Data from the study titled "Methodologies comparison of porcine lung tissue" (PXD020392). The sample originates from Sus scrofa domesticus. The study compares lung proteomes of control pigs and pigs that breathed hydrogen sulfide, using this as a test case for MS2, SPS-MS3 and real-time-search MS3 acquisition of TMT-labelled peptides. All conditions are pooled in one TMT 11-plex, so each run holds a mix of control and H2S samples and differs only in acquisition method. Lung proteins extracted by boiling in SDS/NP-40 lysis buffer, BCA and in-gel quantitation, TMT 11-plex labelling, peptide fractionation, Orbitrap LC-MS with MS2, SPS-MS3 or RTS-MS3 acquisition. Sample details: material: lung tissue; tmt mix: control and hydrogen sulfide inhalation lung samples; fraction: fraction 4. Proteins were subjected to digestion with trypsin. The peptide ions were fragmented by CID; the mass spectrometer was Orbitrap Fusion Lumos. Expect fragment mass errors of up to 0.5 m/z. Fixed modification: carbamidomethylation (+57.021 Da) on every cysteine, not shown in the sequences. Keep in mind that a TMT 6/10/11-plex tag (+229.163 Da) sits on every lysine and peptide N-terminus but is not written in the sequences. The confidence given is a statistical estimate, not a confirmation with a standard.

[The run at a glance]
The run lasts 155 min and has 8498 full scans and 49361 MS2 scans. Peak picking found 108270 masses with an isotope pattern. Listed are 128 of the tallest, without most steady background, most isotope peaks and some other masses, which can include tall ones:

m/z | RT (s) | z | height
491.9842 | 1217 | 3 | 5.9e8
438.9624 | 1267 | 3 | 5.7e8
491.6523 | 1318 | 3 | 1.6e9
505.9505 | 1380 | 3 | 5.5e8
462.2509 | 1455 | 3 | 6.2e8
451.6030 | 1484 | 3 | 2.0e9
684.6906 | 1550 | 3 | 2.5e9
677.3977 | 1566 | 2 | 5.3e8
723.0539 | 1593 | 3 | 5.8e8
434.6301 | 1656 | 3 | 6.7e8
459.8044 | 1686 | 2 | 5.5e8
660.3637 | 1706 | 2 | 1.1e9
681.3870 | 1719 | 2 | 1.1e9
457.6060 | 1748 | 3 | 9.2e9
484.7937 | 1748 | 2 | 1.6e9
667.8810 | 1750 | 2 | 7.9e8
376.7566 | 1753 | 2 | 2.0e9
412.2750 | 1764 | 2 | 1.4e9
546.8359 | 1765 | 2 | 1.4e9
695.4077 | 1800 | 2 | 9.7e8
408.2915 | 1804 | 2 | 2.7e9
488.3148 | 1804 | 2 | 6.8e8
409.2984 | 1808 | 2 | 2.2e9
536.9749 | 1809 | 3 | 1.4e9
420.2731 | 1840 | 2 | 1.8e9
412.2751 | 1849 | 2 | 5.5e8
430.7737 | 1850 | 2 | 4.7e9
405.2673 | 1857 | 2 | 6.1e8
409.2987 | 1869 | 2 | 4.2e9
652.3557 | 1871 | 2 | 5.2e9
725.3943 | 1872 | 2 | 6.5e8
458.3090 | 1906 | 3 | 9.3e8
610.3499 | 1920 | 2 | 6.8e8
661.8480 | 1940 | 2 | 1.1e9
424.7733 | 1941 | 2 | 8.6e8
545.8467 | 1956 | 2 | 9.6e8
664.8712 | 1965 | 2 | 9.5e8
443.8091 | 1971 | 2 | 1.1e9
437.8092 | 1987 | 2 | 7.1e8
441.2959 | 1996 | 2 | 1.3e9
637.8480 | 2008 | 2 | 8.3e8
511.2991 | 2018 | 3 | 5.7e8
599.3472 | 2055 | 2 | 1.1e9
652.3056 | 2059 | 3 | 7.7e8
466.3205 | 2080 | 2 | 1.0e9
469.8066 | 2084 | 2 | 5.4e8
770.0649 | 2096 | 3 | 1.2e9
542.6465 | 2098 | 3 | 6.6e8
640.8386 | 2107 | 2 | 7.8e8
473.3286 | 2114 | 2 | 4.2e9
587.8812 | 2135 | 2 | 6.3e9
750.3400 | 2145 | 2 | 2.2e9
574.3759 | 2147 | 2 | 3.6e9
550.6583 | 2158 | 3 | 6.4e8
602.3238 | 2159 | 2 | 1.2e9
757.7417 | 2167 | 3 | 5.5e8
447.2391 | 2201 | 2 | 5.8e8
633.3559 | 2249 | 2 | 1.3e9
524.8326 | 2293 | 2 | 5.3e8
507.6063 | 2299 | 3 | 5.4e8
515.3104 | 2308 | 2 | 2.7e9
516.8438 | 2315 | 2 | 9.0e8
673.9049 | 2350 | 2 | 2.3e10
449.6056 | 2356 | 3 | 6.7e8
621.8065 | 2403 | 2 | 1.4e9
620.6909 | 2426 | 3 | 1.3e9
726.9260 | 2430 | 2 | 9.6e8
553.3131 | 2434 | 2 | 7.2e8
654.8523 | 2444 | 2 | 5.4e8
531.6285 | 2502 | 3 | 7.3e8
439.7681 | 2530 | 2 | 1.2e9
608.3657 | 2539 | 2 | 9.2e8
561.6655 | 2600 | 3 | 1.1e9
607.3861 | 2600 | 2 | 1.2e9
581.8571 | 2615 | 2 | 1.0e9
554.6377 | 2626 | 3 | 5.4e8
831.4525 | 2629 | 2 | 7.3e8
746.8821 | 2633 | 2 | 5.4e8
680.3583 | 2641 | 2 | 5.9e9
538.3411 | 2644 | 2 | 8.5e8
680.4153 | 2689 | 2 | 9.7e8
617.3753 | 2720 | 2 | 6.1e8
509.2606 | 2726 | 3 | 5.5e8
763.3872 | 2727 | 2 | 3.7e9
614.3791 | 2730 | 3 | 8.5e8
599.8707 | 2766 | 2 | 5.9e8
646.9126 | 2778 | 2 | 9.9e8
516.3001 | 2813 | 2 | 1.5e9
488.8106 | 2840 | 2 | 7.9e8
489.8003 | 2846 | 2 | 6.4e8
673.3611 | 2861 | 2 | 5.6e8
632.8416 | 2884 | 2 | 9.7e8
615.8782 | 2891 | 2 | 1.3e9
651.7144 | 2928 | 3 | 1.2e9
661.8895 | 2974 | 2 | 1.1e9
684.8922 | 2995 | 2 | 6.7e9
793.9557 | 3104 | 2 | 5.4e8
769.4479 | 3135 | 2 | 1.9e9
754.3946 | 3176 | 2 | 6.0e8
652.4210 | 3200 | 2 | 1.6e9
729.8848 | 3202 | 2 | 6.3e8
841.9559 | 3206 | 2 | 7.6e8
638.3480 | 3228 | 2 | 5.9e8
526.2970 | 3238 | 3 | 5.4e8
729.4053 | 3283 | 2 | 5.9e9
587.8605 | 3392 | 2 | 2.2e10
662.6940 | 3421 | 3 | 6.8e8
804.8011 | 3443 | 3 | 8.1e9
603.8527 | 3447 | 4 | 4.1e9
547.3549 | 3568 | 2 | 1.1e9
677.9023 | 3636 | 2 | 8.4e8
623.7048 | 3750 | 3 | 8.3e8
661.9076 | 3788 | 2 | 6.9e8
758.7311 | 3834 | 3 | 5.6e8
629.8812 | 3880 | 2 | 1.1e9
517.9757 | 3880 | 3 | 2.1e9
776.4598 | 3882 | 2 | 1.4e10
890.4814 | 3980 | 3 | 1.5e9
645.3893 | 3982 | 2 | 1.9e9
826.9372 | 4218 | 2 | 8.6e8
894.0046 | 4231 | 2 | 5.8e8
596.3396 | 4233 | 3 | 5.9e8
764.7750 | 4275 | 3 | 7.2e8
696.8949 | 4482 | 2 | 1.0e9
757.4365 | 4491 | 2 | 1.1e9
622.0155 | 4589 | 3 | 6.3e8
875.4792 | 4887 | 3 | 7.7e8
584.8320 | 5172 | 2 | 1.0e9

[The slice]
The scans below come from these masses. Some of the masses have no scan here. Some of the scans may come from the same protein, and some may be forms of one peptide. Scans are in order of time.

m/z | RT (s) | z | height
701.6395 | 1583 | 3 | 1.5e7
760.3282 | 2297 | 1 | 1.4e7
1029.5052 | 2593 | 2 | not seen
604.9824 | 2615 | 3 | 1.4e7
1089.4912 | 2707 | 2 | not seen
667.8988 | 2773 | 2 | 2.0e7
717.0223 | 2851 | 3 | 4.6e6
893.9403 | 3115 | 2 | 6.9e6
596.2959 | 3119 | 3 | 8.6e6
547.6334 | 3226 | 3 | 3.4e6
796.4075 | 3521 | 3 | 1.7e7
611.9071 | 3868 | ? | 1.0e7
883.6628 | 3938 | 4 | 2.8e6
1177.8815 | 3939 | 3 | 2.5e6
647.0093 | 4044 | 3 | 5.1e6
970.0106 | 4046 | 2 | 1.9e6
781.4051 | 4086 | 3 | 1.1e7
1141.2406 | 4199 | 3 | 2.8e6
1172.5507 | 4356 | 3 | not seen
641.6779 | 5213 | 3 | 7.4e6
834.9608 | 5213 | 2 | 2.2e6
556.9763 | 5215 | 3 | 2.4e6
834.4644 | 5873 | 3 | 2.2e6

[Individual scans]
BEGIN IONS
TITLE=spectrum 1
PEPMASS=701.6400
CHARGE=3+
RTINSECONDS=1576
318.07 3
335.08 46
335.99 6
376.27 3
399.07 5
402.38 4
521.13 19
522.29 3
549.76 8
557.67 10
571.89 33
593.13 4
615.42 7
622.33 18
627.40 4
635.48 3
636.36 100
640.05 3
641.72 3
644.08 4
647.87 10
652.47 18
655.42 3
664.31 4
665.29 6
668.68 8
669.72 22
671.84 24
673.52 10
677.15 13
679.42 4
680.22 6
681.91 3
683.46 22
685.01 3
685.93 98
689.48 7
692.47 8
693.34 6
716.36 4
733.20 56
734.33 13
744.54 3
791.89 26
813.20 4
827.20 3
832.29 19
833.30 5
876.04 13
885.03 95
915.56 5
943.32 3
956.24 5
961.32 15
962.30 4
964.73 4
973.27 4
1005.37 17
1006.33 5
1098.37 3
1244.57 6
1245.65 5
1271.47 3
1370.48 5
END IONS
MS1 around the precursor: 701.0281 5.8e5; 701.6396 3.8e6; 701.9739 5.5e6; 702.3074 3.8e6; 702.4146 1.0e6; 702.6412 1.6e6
Marked peaks: 335.08 = y2 +CR | 521.13 = y4 +AD | 733.20 = y6 +PD | 832.29 = y7 +V | 961.32 = y8 +E | 1098.37 = y9 +H | 549.76 = y9++ | 716.36 = b5 | 1005.37 = b7 +CE | 571.89 = b8++ +H | 1271.47 = b9 +E | 636.36 = b9++ | 685.93 = b10++ +V | 791.89 = b12++ +PD | 827.20 = b13++ +A | 885.03 = b14++ +D | 318.07 = y2-NH3 | 943.32 = y8-H2O | 876.04 = b14-H2O++ | 677.15 = b10-H2O++ or b10-NH3++ | 522.29 = y4 isotope | 833.30 = y7 isotope | 962.30 = y8 isotope | 1006.33 = b7 isotope
Peptide call: DGNVTCEHEVPDADCR, probability 99%

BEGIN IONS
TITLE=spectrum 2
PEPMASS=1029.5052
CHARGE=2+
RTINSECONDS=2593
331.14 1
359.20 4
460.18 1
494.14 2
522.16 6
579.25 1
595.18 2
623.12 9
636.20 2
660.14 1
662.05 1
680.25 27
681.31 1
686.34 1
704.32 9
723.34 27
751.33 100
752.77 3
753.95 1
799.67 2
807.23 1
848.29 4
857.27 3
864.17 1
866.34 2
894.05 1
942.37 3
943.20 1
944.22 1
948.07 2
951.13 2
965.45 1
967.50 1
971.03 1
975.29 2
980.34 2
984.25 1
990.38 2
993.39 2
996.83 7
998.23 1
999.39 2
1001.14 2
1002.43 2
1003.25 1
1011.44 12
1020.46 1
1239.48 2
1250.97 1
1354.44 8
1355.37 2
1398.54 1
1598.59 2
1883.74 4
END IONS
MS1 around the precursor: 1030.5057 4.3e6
Marked peaks: 704.32 = y4 | 857.27 = y13++ | 1239.48 = b9 | 1354.44 = b10 +D | 1883.74 = b13 +GKD | 942.37 = b13++ | 848.29 = y13-H2O++ | 1355.37 = b10 isotope
Peptide call: DDSLFSSEEDGKDR, probability 90%

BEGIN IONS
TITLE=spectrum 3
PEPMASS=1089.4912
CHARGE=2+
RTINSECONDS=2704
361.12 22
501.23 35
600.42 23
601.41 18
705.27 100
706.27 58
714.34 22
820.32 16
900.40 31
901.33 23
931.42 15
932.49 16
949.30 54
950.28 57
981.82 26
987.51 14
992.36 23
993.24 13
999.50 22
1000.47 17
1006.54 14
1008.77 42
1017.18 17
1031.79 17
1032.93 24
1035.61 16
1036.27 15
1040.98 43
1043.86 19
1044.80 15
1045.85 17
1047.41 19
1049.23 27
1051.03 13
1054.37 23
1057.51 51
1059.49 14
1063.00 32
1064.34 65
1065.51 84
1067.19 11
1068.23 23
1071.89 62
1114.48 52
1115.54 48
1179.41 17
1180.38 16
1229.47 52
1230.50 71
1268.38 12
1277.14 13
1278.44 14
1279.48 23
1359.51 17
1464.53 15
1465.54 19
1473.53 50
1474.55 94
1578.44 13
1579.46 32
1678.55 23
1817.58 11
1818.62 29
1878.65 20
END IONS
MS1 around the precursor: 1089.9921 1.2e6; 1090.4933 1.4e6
Marked peaks: 361.12 = y2 +WR | 705.27 = y6 | 820.32 = y7 +D | 949.30 = y8 +E | 1064.34 = y9 +D | 1179.41 = y10 +D | 1278.44 = y11 +V | 1464.53 = y13 +GE | 1578.44 = y14 +N | 501.23 = b3 +AAE | 600.42 = b4 +V | 714.34 = b5 +N | 900.40 = b7 +GE | 999.50 = b8 +V | 1114.48 = b9 +D | 1229.47 = b10 +D | 1473.53 = b12 +ED | 1817.58 = b16 | 1047.41 = y9-NH3 | 706.27 = y6 isotope | 1000.47 = b8 isotope | 1180.38 = y10 isotope
Peptide call: AAEVNGEVDDEDTGGEWR, probability 99%

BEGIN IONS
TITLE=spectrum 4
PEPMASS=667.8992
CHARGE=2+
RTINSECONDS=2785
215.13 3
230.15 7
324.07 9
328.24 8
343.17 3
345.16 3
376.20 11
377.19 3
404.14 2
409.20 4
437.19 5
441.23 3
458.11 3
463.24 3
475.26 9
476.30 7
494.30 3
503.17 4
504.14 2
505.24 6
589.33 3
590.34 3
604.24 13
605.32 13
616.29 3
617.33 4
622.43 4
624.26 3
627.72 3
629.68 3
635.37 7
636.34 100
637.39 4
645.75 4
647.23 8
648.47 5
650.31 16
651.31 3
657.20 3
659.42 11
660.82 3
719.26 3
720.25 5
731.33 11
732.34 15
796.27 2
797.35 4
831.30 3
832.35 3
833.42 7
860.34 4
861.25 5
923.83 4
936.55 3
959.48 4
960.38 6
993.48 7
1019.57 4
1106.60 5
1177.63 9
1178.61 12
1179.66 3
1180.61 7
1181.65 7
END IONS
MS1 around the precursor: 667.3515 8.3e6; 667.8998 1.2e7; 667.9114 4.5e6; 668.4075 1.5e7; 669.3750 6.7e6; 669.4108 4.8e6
Marked peaks: 505.24 = y2 +EK | 604.24 = y3 +V | 719.26 = y4 +D | 404.14 = b2 +SS | 503.17 = b3 +V | 616.29 = b4 +L | 731.33 = b5 +D | 959.48 = b7 +VE | 475.26 = a3 | 376.20 = y1 or a2
Peptide call: SSVLDVEK, probability 90%

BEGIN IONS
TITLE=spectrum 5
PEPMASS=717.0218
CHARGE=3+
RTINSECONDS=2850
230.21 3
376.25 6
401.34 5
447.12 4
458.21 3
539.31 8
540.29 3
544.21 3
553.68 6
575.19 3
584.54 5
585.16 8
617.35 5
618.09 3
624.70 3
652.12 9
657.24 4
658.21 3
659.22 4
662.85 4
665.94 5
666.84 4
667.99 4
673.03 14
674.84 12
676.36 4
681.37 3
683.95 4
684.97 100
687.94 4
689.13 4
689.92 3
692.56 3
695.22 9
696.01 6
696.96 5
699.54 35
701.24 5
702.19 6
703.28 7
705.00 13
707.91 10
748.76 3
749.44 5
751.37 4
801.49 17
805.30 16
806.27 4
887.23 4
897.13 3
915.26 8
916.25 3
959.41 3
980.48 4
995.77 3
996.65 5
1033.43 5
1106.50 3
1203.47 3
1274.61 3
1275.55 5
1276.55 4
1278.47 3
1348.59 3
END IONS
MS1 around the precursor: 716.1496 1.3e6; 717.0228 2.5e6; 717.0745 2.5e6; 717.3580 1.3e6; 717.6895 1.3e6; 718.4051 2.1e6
Marked peaks: 447.12 = y5 | 575.19 = y6 +Q | 801.49 = y8 +PE | 915.26 = y9 +N | 458.21 = y9++ | 673.03 = y13++ | 805.30 = b5 | 959.41 = b7 +PG | 1106.50 = b8 +F | 1348.59 = b10 +QN | 674.84 = b10++ | 806.27 = b5 isotope | 916.25 = y9 isotope
Peptide call: M(+15.99)IVDTPGFQNPEQGGSAR, probability 85%

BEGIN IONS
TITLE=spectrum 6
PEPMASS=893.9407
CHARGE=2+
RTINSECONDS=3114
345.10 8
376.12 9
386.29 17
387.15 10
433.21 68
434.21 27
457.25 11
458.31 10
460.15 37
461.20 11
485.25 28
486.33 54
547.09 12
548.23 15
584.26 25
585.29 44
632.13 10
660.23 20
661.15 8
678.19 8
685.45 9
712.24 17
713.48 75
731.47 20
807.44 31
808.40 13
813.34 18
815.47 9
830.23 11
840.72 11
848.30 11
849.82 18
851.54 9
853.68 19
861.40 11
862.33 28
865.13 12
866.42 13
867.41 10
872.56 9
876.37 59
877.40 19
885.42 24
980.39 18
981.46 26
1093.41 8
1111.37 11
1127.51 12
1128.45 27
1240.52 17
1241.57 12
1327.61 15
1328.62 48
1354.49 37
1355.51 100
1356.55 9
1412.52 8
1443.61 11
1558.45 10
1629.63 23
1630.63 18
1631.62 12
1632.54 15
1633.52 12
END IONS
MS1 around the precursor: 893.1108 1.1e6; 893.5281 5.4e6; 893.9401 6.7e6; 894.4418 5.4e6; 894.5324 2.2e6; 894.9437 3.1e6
Marked peaks: 376.12 = y1 +K | 433.21 = y2 +G | 548.23 = y3 +D | 980.39 = y7 | 1127.51 = y8 +F | 1240.52 = y9 +L | 1327.61 = y10 +S | 345.10 = b1 +D | 460.15 = b2 +D | 547.09 = b3 +S | 660.23 = b4 +L | 807.44 = b5 +F | 981.46 = b7 +SS | 1354.49 = b10 +EED | 866.42 = a6 | 876.37 = b6-H2O or y6-NH3 | 434.21 = y2 isotope | 461.20 = b2 isotope | 661.15 = b4 isotope | 808.40 = b5 isotope | 1241.57 = y9 isotope
Peptide call: DDSLFSSEEDGK, probability 99%

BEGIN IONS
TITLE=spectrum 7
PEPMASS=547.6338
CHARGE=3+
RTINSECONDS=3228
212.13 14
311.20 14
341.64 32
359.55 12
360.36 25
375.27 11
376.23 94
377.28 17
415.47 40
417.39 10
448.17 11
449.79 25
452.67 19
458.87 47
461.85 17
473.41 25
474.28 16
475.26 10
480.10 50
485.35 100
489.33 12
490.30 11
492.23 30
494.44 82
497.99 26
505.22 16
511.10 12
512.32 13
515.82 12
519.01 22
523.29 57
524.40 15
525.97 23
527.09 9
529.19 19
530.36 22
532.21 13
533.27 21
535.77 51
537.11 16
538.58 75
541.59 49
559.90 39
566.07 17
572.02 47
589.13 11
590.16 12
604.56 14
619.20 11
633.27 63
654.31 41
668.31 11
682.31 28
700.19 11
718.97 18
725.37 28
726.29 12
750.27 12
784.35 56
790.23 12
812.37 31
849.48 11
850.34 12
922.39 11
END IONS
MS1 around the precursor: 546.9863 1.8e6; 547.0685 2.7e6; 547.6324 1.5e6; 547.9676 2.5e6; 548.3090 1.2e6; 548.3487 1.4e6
Marked peaks: 376.23 = y1 +K | 523.29 = y2 +F | 654.31 = y3 +M | 725.37 = y4 +A | 812.37 = y5 +S | 480.10 = y6++ +F | 682.31 = b4 | 341.64 = b4++ | 415.47 = b5++ +F | 458.87 = b6++ +S | 494.44 = b7++ +A | 559.90 = b8++ +M | 633.27 = b9++ +F | 449.79 = b6-H2O++ | 485.35 = b7-H2O++ | 541.59 = precursor-H2O+++ | 377.28 = y1 isotope | 524.40 = y2 isotope | 726.29 = y4 isotope
Peptide call: VSEHFSAMFK, probability 98%

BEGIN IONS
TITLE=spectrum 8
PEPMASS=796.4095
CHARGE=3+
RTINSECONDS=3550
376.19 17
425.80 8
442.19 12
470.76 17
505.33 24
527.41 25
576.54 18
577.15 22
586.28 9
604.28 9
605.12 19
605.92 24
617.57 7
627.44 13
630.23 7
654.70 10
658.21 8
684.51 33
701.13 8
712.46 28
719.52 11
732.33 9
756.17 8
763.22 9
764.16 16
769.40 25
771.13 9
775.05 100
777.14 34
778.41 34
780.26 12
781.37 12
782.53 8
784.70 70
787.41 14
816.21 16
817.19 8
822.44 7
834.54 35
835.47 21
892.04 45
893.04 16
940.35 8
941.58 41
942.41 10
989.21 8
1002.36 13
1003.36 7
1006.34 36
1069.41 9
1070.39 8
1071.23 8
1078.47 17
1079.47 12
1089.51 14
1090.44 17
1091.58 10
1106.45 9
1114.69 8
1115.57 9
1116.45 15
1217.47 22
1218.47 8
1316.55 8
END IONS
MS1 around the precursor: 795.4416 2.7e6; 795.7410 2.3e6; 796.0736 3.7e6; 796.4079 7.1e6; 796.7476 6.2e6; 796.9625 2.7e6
Marked peaks: 376.19 = y1 +K | 505.33 = y2 +E | 604.28 = y3 +V | 719.52 = y4 +D | 1078.47 = y7 +DED | 654.70 = b10++ | 712.46 = b11++ +D | 777.14 = b12++ +E | 892.04 = b14++ +DD | 941.58 = b15++ +V | 1006.34 = b16++ +E | 586.28 = y3-H2O | 834.54 = y5 or b13++ | 1079.47 = y7 isotope
Peptide call: LDHDGTILDVDEDDVEK as its M+1 isotope, probability 99%

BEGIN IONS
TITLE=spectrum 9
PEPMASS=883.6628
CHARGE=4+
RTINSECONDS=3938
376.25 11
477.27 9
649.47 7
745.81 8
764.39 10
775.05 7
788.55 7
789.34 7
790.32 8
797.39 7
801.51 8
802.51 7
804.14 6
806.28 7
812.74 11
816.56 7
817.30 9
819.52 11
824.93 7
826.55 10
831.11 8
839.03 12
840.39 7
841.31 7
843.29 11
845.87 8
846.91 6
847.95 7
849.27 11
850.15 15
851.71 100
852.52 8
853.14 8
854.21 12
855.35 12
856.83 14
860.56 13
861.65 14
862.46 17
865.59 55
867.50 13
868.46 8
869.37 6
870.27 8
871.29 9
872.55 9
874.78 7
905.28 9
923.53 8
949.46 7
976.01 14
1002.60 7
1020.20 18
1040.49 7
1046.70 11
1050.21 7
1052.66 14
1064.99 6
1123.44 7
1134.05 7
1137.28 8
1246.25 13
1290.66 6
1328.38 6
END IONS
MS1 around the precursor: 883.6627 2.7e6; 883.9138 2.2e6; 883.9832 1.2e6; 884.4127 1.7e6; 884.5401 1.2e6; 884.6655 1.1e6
Marked peaks: 376.25 = y1 +K | 477.27 = y2 +T | 649.47 = y4 +GD | 764.39 = y5 +D | 790.32 = b5 | 976.01 = y15-H2O++ | 1134.05 = b18-H2O++ | 860.56 = y6-NH3 or b6-NH3
Peptide call: QGM(+15.99)DLSANQDEETDQETFQLEIDGDTK, probability 90%

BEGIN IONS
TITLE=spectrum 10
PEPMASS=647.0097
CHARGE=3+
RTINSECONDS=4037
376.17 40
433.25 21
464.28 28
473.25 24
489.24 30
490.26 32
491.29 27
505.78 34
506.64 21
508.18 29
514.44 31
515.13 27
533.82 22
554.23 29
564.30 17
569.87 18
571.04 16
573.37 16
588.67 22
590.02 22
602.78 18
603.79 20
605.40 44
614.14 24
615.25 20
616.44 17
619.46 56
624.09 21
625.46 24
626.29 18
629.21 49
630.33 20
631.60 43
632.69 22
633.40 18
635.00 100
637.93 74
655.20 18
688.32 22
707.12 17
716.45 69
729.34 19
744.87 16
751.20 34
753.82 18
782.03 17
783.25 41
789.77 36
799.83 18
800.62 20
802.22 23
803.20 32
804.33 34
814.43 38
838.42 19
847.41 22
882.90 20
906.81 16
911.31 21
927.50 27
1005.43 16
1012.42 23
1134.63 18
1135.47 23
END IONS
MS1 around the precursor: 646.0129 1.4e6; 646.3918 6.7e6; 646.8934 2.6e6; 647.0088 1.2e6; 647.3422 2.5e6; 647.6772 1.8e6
Marked peaks: 508.18 = y4 | 655.20 = y5 +M(+15.99) | 783.25 = y6 +Q | 911.31 = y7 +Q | 1012.42 = y8 +T | 814.43 = b6 | 927.50 = b7 +L | 464.28 = b7++ | 716.45 = b11++ | 789.77 = b12++ +F | 847.41 = b13++ +D | 882.90 = b14++ +A | 505.78 = b8-H2O++ | 569.87 = b9-H2O++ | 838.42 = b13-H2O++
Peptide call: ALTVAELTQQM(+15.99)FDAR, probability 99%

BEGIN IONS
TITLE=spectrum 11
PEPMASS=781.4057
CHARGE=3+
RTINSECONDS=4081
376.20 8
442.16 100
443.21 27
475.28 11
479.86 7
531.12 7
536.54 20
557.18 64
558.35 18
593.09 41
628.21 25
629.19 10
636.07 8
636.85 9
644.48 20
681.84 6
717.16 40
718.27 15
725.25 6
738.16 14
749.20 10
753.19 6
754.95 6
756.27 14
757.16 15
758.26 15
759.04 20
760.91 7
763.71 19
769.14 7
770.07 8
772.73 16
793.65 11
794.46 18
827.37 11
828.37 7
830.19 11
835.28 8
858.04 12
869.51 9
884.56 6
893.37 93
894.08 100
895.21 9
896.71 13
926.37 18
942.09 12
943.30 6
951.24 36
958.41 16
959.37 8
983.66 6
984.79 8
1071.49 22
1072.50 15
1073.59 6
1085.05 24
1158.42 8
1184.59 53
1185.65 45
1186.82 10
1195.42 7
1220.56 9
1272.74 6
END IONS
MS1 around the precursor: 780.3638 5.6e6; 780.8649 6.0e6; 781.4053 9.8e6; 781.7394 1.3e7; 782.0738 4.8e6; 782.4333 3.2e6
Marked peaks: 442.16 = y4 | 557.18 = y5 +D | 628.21 = y6 +A | 756.27 = y7 +Q | 827.37 = y8 +A | 1158.42 = y11 +SDE | 757.16 = y14++ +ELI | 958.41 = b7 | 1184.59 = b9 +LI | 858.04 = b14++ | 893.37 = b15++ +A | 951.24 = b16++ +D | 884.56 = b15-H2O++ | 942.09 = b16-H2O++ | 536.54 = y10++ or b8++ | 758.26 = b5 or b12++ | 1071.49 = b8 or y10 | 443.21 = y4 isotope | 558.35 = y5 isotope | 828.37 = y8 isotope | 959.37 = b7 isotope | 1185.65 = b9 isotope
Peptide call: IAQSEAELISDEAQADPGLR, probability 99%

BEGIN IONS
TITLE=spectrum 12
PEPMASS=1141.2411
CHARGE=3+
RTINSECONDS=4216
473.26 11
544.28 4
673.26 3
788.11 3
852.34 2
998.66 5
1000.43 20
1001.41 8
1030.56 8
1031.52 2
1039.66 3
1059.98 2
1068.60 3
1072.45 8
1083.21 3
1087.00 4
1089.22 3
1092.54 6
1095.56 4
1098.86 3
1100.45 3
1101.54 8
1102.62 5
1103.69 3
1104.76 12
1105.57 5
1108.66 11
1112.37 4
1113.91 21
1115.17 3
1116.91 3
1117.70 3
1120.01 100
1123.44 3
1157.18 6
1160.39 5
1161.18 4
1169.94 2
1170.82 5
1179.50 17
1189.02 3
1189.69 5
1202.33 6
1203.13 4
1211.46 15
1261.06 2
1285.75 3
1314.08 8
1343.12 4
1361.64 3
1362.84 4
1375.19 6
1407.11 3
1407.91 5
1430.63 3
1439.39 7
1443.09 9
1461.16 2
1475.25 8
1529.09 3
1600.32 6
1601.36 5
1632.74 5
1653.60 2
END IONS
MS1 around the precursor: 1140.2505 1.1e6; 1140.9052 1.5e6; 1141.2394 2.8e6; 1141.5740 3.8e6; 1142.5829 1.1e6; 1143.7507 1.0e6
Marked peaks: 473.26 = y2 +PK | 544.28 = y3 +A | 673.26 = y4 +E | 1000.43 = y7 +PTE | 1101.54 = y8 +T | 1361.64 = y10 +FL | 1083.21 = y16++ | 852.34 = b6 | 1030.56 = b16++ | 1211.46 = b19++ +FLT | 1001.41 = y7 isotope
Peptide call: ATFM(+15.99)VGSYGPRPEEYEFLTPTEEAPK as its M+1 isotope, probability 95%

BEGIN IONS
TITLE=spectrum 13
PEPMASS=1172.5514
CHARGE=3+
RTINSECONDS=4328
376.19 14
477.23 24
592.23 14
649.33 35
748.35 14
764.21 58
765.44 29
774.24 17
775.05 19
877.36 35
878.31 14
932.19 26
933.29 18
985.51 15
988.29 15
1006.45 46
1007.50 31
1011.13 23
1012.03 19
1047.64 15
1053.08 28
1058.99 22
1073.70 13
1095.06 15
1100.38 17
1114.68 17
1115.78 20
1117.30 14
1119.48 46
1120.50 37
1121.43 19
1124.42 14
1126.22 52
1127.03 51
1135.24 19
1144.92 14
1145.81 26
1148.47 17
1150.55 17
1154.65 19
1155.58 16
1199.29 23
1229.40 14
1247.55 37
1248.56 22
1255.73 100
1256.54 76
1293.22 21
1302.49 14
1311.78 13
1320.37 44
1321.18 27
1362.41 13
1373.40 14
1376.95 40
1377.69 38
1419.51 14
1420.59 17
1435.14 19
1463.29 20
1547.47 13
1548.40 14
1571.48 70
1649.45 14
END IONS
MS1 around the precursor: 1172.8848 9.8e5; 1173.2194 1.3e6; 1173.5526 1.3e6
Compared with scan 9, the neutral mass is about 15.99 Da lighter. The peaks in common include scan 9's y1, y2, y4 and y5. Shifted by that mass: scan 9's b5 to 774.24.
Marked peaks: 376.19 = y1 +K | 477.23 = y2 +T | 592.23 = y3 +D | 649.33 = y4 +G | 764.21 = y5 +D | 877.36 = y6 +I | 1006.45 = y7 +E | 1119.48 = y8 +L | 1247.55 = y9 +Q | 748.35 = y11++ +TF | 774.24 = b5 | 1547.47 = b12 | 1011.13 = b16++ | 1255.73 = b20++ | 1320.37 = b21++ +E | 1376.95 = b22++ +I | 878.31 = y6 isotope | 1007.50 = y7 isotope | 1120.50 = y8 isotope | 1248.56 = y9 isotope | 1548.40 = b12 isotope
Peptide call: QGMDLSANQDEETDQETFQLEIDGDTK, probability 99%

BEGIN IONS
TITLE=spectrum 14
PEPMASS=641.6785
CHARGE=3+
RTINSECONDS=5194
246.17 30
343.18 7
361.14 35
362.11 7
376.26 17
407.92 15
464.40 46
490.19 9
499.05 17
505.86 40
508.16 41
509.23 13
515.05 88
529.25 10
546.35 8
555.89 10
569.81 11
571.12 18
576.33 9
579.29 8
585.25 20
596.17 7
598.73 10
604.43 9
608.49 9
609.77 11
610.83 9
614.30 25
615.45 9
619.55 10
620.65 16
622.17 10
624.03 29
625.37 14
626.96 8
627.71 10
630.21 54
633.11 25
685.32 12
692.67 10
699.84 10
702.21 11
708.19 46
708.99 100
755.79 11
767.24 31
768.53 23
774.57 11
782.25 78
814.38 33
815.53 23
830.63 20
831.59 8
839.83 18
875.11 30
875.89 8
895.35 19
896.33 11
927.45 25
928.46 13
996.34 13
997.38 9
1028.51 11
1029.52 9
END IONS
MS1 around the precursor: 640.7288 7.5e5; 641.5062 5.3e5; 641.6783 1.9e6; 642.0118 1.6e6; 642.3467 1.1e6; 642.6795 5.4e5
Compared with scan 10, the neutral mass is about 15.99 Da lighter. The peaks in common include that scan's b6, b7, b7++ and y4. Shifted by that mass, divided by the ion's charge: scan 10's b11++ to 708.19, b12++ to 782.25, b13++ to 839.83, b14++ to 875.11, y6 to 767.24.
Marked peaks: 246.17 = y2 +AR | 361.14 = y3 +D | 508.16 = y4 +F | 767.24 = y6 +QM | 895.35 = y7 +Q | 996.34 = y8 +T | 755.79 = y13++ | 614.30 = b4 | 685.32 = b5 +A | 814.38 = b6 +E | 927.45 = b7 +L | 464.40 = b7++ | 1028.51 = b8 +T | 515.05 = b8++ | 579.29 = b9++ +Q | 708.19 = b11++ +QM | 782.25 = b12++ +F | 839.83 = b13++ +D | 875.11 = b14++ +A | 622.17 = y5-NH3 | 596.17 = b4-H2O | 505.86 = b8-H2O++ | 569.81 = b9-H2O++ | 362.11 = y3 isotope | 509.23 = y4 isotope | 615.45 = b4 isotope | 896.33 = y7 isotope | 928.46 = b7 isotope | 997.38 = y8 isotope | 1029.52 = b8 isotope
Peptide call: ALTVAELTQQMFDAR, probability 99%

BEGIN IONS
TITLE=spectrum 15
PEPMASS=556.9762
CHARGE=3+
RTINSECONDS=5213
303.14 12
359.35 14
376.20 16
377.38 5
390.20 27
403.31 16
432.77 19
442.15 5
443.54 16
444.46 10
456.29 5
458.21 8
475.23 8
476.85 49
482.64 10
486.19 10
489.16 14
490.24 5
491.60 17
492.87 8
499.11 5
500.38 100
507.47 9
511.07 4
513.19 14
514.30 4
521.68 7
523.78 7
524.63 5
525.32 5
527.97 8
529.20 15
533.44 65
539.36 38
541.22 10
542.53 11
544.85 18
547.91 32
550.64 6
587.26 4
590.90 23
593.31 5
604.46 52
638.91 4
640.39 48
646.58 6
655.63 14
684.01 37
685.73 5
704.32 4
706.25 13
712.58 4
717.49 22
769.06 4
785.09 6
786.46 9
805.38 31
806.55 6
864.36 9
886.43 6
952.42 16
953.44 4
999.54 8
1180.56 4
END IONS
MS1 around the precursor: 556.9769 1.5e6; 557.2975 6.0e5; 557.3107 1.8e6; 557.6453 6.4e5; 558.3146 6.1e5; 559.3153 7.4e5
Marked peaks: 303.14 = y2 +QR | 390.20 = y3 +S | 489.16 = y4 +V | 604.46 = y5 +D | 717.49 = y6 +L | 359.35 = y6++ | 864.36 = y7 +F | 432.77 = y7++ | 482.64 = y8++ +V | 706.25 = b4 | 805.38 = b5 +V | 403.31 = b5++ | 952.42 = b6 +F | 476.85 = b6++ | 533.44 = b7++ +L | 1180.56 = b8 +D | 590.90 = b8++ | 640.39 = b9++ +V | 684.01 = b10++ +S | 587.26 = y5-NH3 | 490.24 = y4 isotope | 806.55 = b5 isotope | 953.44 = b6 isotope
Peptide call: ALYEVFLDVSQR, probability 99%

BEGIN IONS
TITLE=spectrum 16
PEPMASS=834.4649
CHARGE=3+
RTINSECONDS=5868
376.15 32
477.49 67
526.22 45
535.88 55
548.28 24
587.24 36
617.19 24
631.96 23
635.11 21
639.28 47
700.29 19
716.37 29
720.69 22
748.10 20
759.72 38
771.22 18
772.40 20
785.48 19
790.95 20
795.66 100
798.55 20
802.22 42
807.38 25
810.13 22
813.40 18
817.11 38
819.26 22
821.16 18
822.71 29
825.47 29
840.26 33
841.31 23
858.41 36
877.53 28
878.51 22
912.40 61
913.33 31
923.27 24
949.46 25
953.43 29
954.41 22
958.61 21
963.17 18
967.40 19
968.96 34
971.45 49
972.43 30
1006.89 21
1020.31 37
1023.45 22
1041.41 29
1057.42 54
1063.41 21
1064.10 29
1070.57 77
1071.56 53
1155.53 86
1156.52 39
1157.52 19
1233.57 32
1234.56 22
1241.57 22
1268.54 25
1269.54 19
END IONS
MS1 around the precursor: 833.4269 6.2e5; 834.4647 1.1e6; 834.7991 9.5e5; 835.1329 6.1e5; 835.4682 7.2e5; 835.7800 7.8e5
Marked peaks: 526.22 = y4 | 639.28 = y5 +L | 825.47 = y7 +SV | 912.40 = y8 +S | 1041.41 = y9 +E | 1155.53 = y10 +N | 1268.54 = y11 +L | 635.11 = y11++ | 716.37 = y12++ +Y | 822.71 = y14++ +LV | 587.24 = b3 +LED | 700.29 = b4 +L | 771.22 = b5 +A | 858.41 = b6 +S | 971.45 = b7 +L | 1070.57 = b8 +V | 1233.57 = b9 +Y | 795.66 = b12++ +LNE | 1057.42 = b17++ | 807.38 = y7-H2O | 1023.45 = y9-H2O | 813.40 = y14-H2O++ | 953.43 = b7-H2O | 913.33 = y8 isotope | 954.41 = b7-H2O isotope | 972.43 = b7 isotope | 1071.56 = b8 isotope | 1156.52 = y10 isotope | 1234.56 = b9 isotope | 1269.54 = y11 isotope
Peptide call: LEDLASLVYLNESSVLHTLR, probability 99%

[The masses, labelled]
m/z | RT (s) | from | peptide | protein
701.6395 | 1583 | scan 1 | DGNVTCEHEVPDADCR | FSCN1
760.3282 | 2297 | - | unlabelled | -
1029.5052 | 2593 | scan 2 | DDSLFSSEEDGKDR | LEM domain-containing protein (A0A8D0N109)
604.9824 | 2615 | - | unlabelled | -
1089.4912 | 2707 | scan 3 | AAEVNGEVDDEDTGGEWR | Unconventional myosin-XVIIIa (A0A8D1J2S8)
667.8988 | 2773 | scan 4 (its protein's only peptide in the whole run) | SSVLDVEK | PPP1R12B (rests on one peptide)
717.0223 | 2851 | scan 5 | M(+15.99)IVDTPGFQNPEQGGSAR | Unconventional myosin-XVIIIa (A0A8D1J2S8)
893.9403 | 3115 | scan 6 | DDSLFSSEEDGK | LEM domain-containing protein (A0A8D0N109)
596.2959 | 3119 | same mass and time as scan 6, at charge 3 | DDSLFSSEEDGK | LEM domain-containing protein (A0A8D0N109)
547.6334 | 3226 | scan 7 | VSEHFSAMFK | TUBB1
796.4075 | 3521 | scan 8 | LDHDGTILDVDEDDVEK as its M+1 isotope | Unconventional myosin-XVIIIa (A0A8D1J2S8)
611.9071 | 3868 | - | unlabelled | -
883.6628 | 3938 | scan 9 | QGM(+15.99)DLSANQDEETDQETFQLEIDGDTK | FSCN1
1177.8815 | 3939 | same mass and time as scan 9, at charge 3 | QGM(+15.99)DLSANQDEETDQETFQLEIDGDTK | FSCN1
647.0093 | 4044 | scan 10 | ALTVAELTQQM(+15.99)FDAR | TUBB1
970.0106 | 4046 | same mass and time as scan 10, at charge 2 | ALTVAELTQQM(+15.99)FDAR | TUBB1
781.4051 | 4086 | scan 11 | IAQSEAELISDEAQADPGLR | MYO6
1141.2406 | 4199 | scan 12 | ATFM(+15.99)VGSYGPRPEEYEFLTPTEEAPK as its M+1 isotope | Rho GDP-dissociation inhibitor 2 (A0A8D1SBT4)
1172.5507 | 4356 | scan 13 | QGMDLSANQDEETDQETFQLEIDGDTK | FSCN1
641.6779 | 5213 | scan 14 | ALTVAELTQQMFDAR | TUBB1
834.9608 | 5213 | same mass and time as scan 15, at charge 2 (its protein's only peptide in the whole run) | ALYEVFLDVSQR | DNASE1L1 (rests on one peptide)
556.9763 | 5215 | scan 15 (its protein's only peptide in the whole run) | ALYEVFLDVSQR | DNASE1L1 (rests on one peptide)
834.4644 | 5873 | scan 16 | LEDLASLVYLNESSVLHTLR | Unconventional myosin-XVIIIa (A0A8D1J2S8)

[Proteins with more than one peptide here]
- Scans 1, 9 and 13: 2 peptides of Fascin (FSCN1, A0A4X1TNB7). These scans cover residues 75-90 and 277-303 of its 547 residues.
- Scans 2 and 6: 2 peptides of LEM domain-containing protein (A0A8D0N109). These scans cover residues 137-150 of its 257 residues.
- Scans 3, 5, 8 and 16: 4 peptides of Unconventional myosin-XVIIIa (A0A8D1J2S8). These scans cover residues 382-398, 407-426, 782-799 and 1351-1368 of its 2427 residues.
- Scans 7, 10 and 14: 2 peptides of Tubulin beta chain (TUBB1, A0A8D0SK42). These scans cover residues 283-297 and 381-390 of its 449 residues.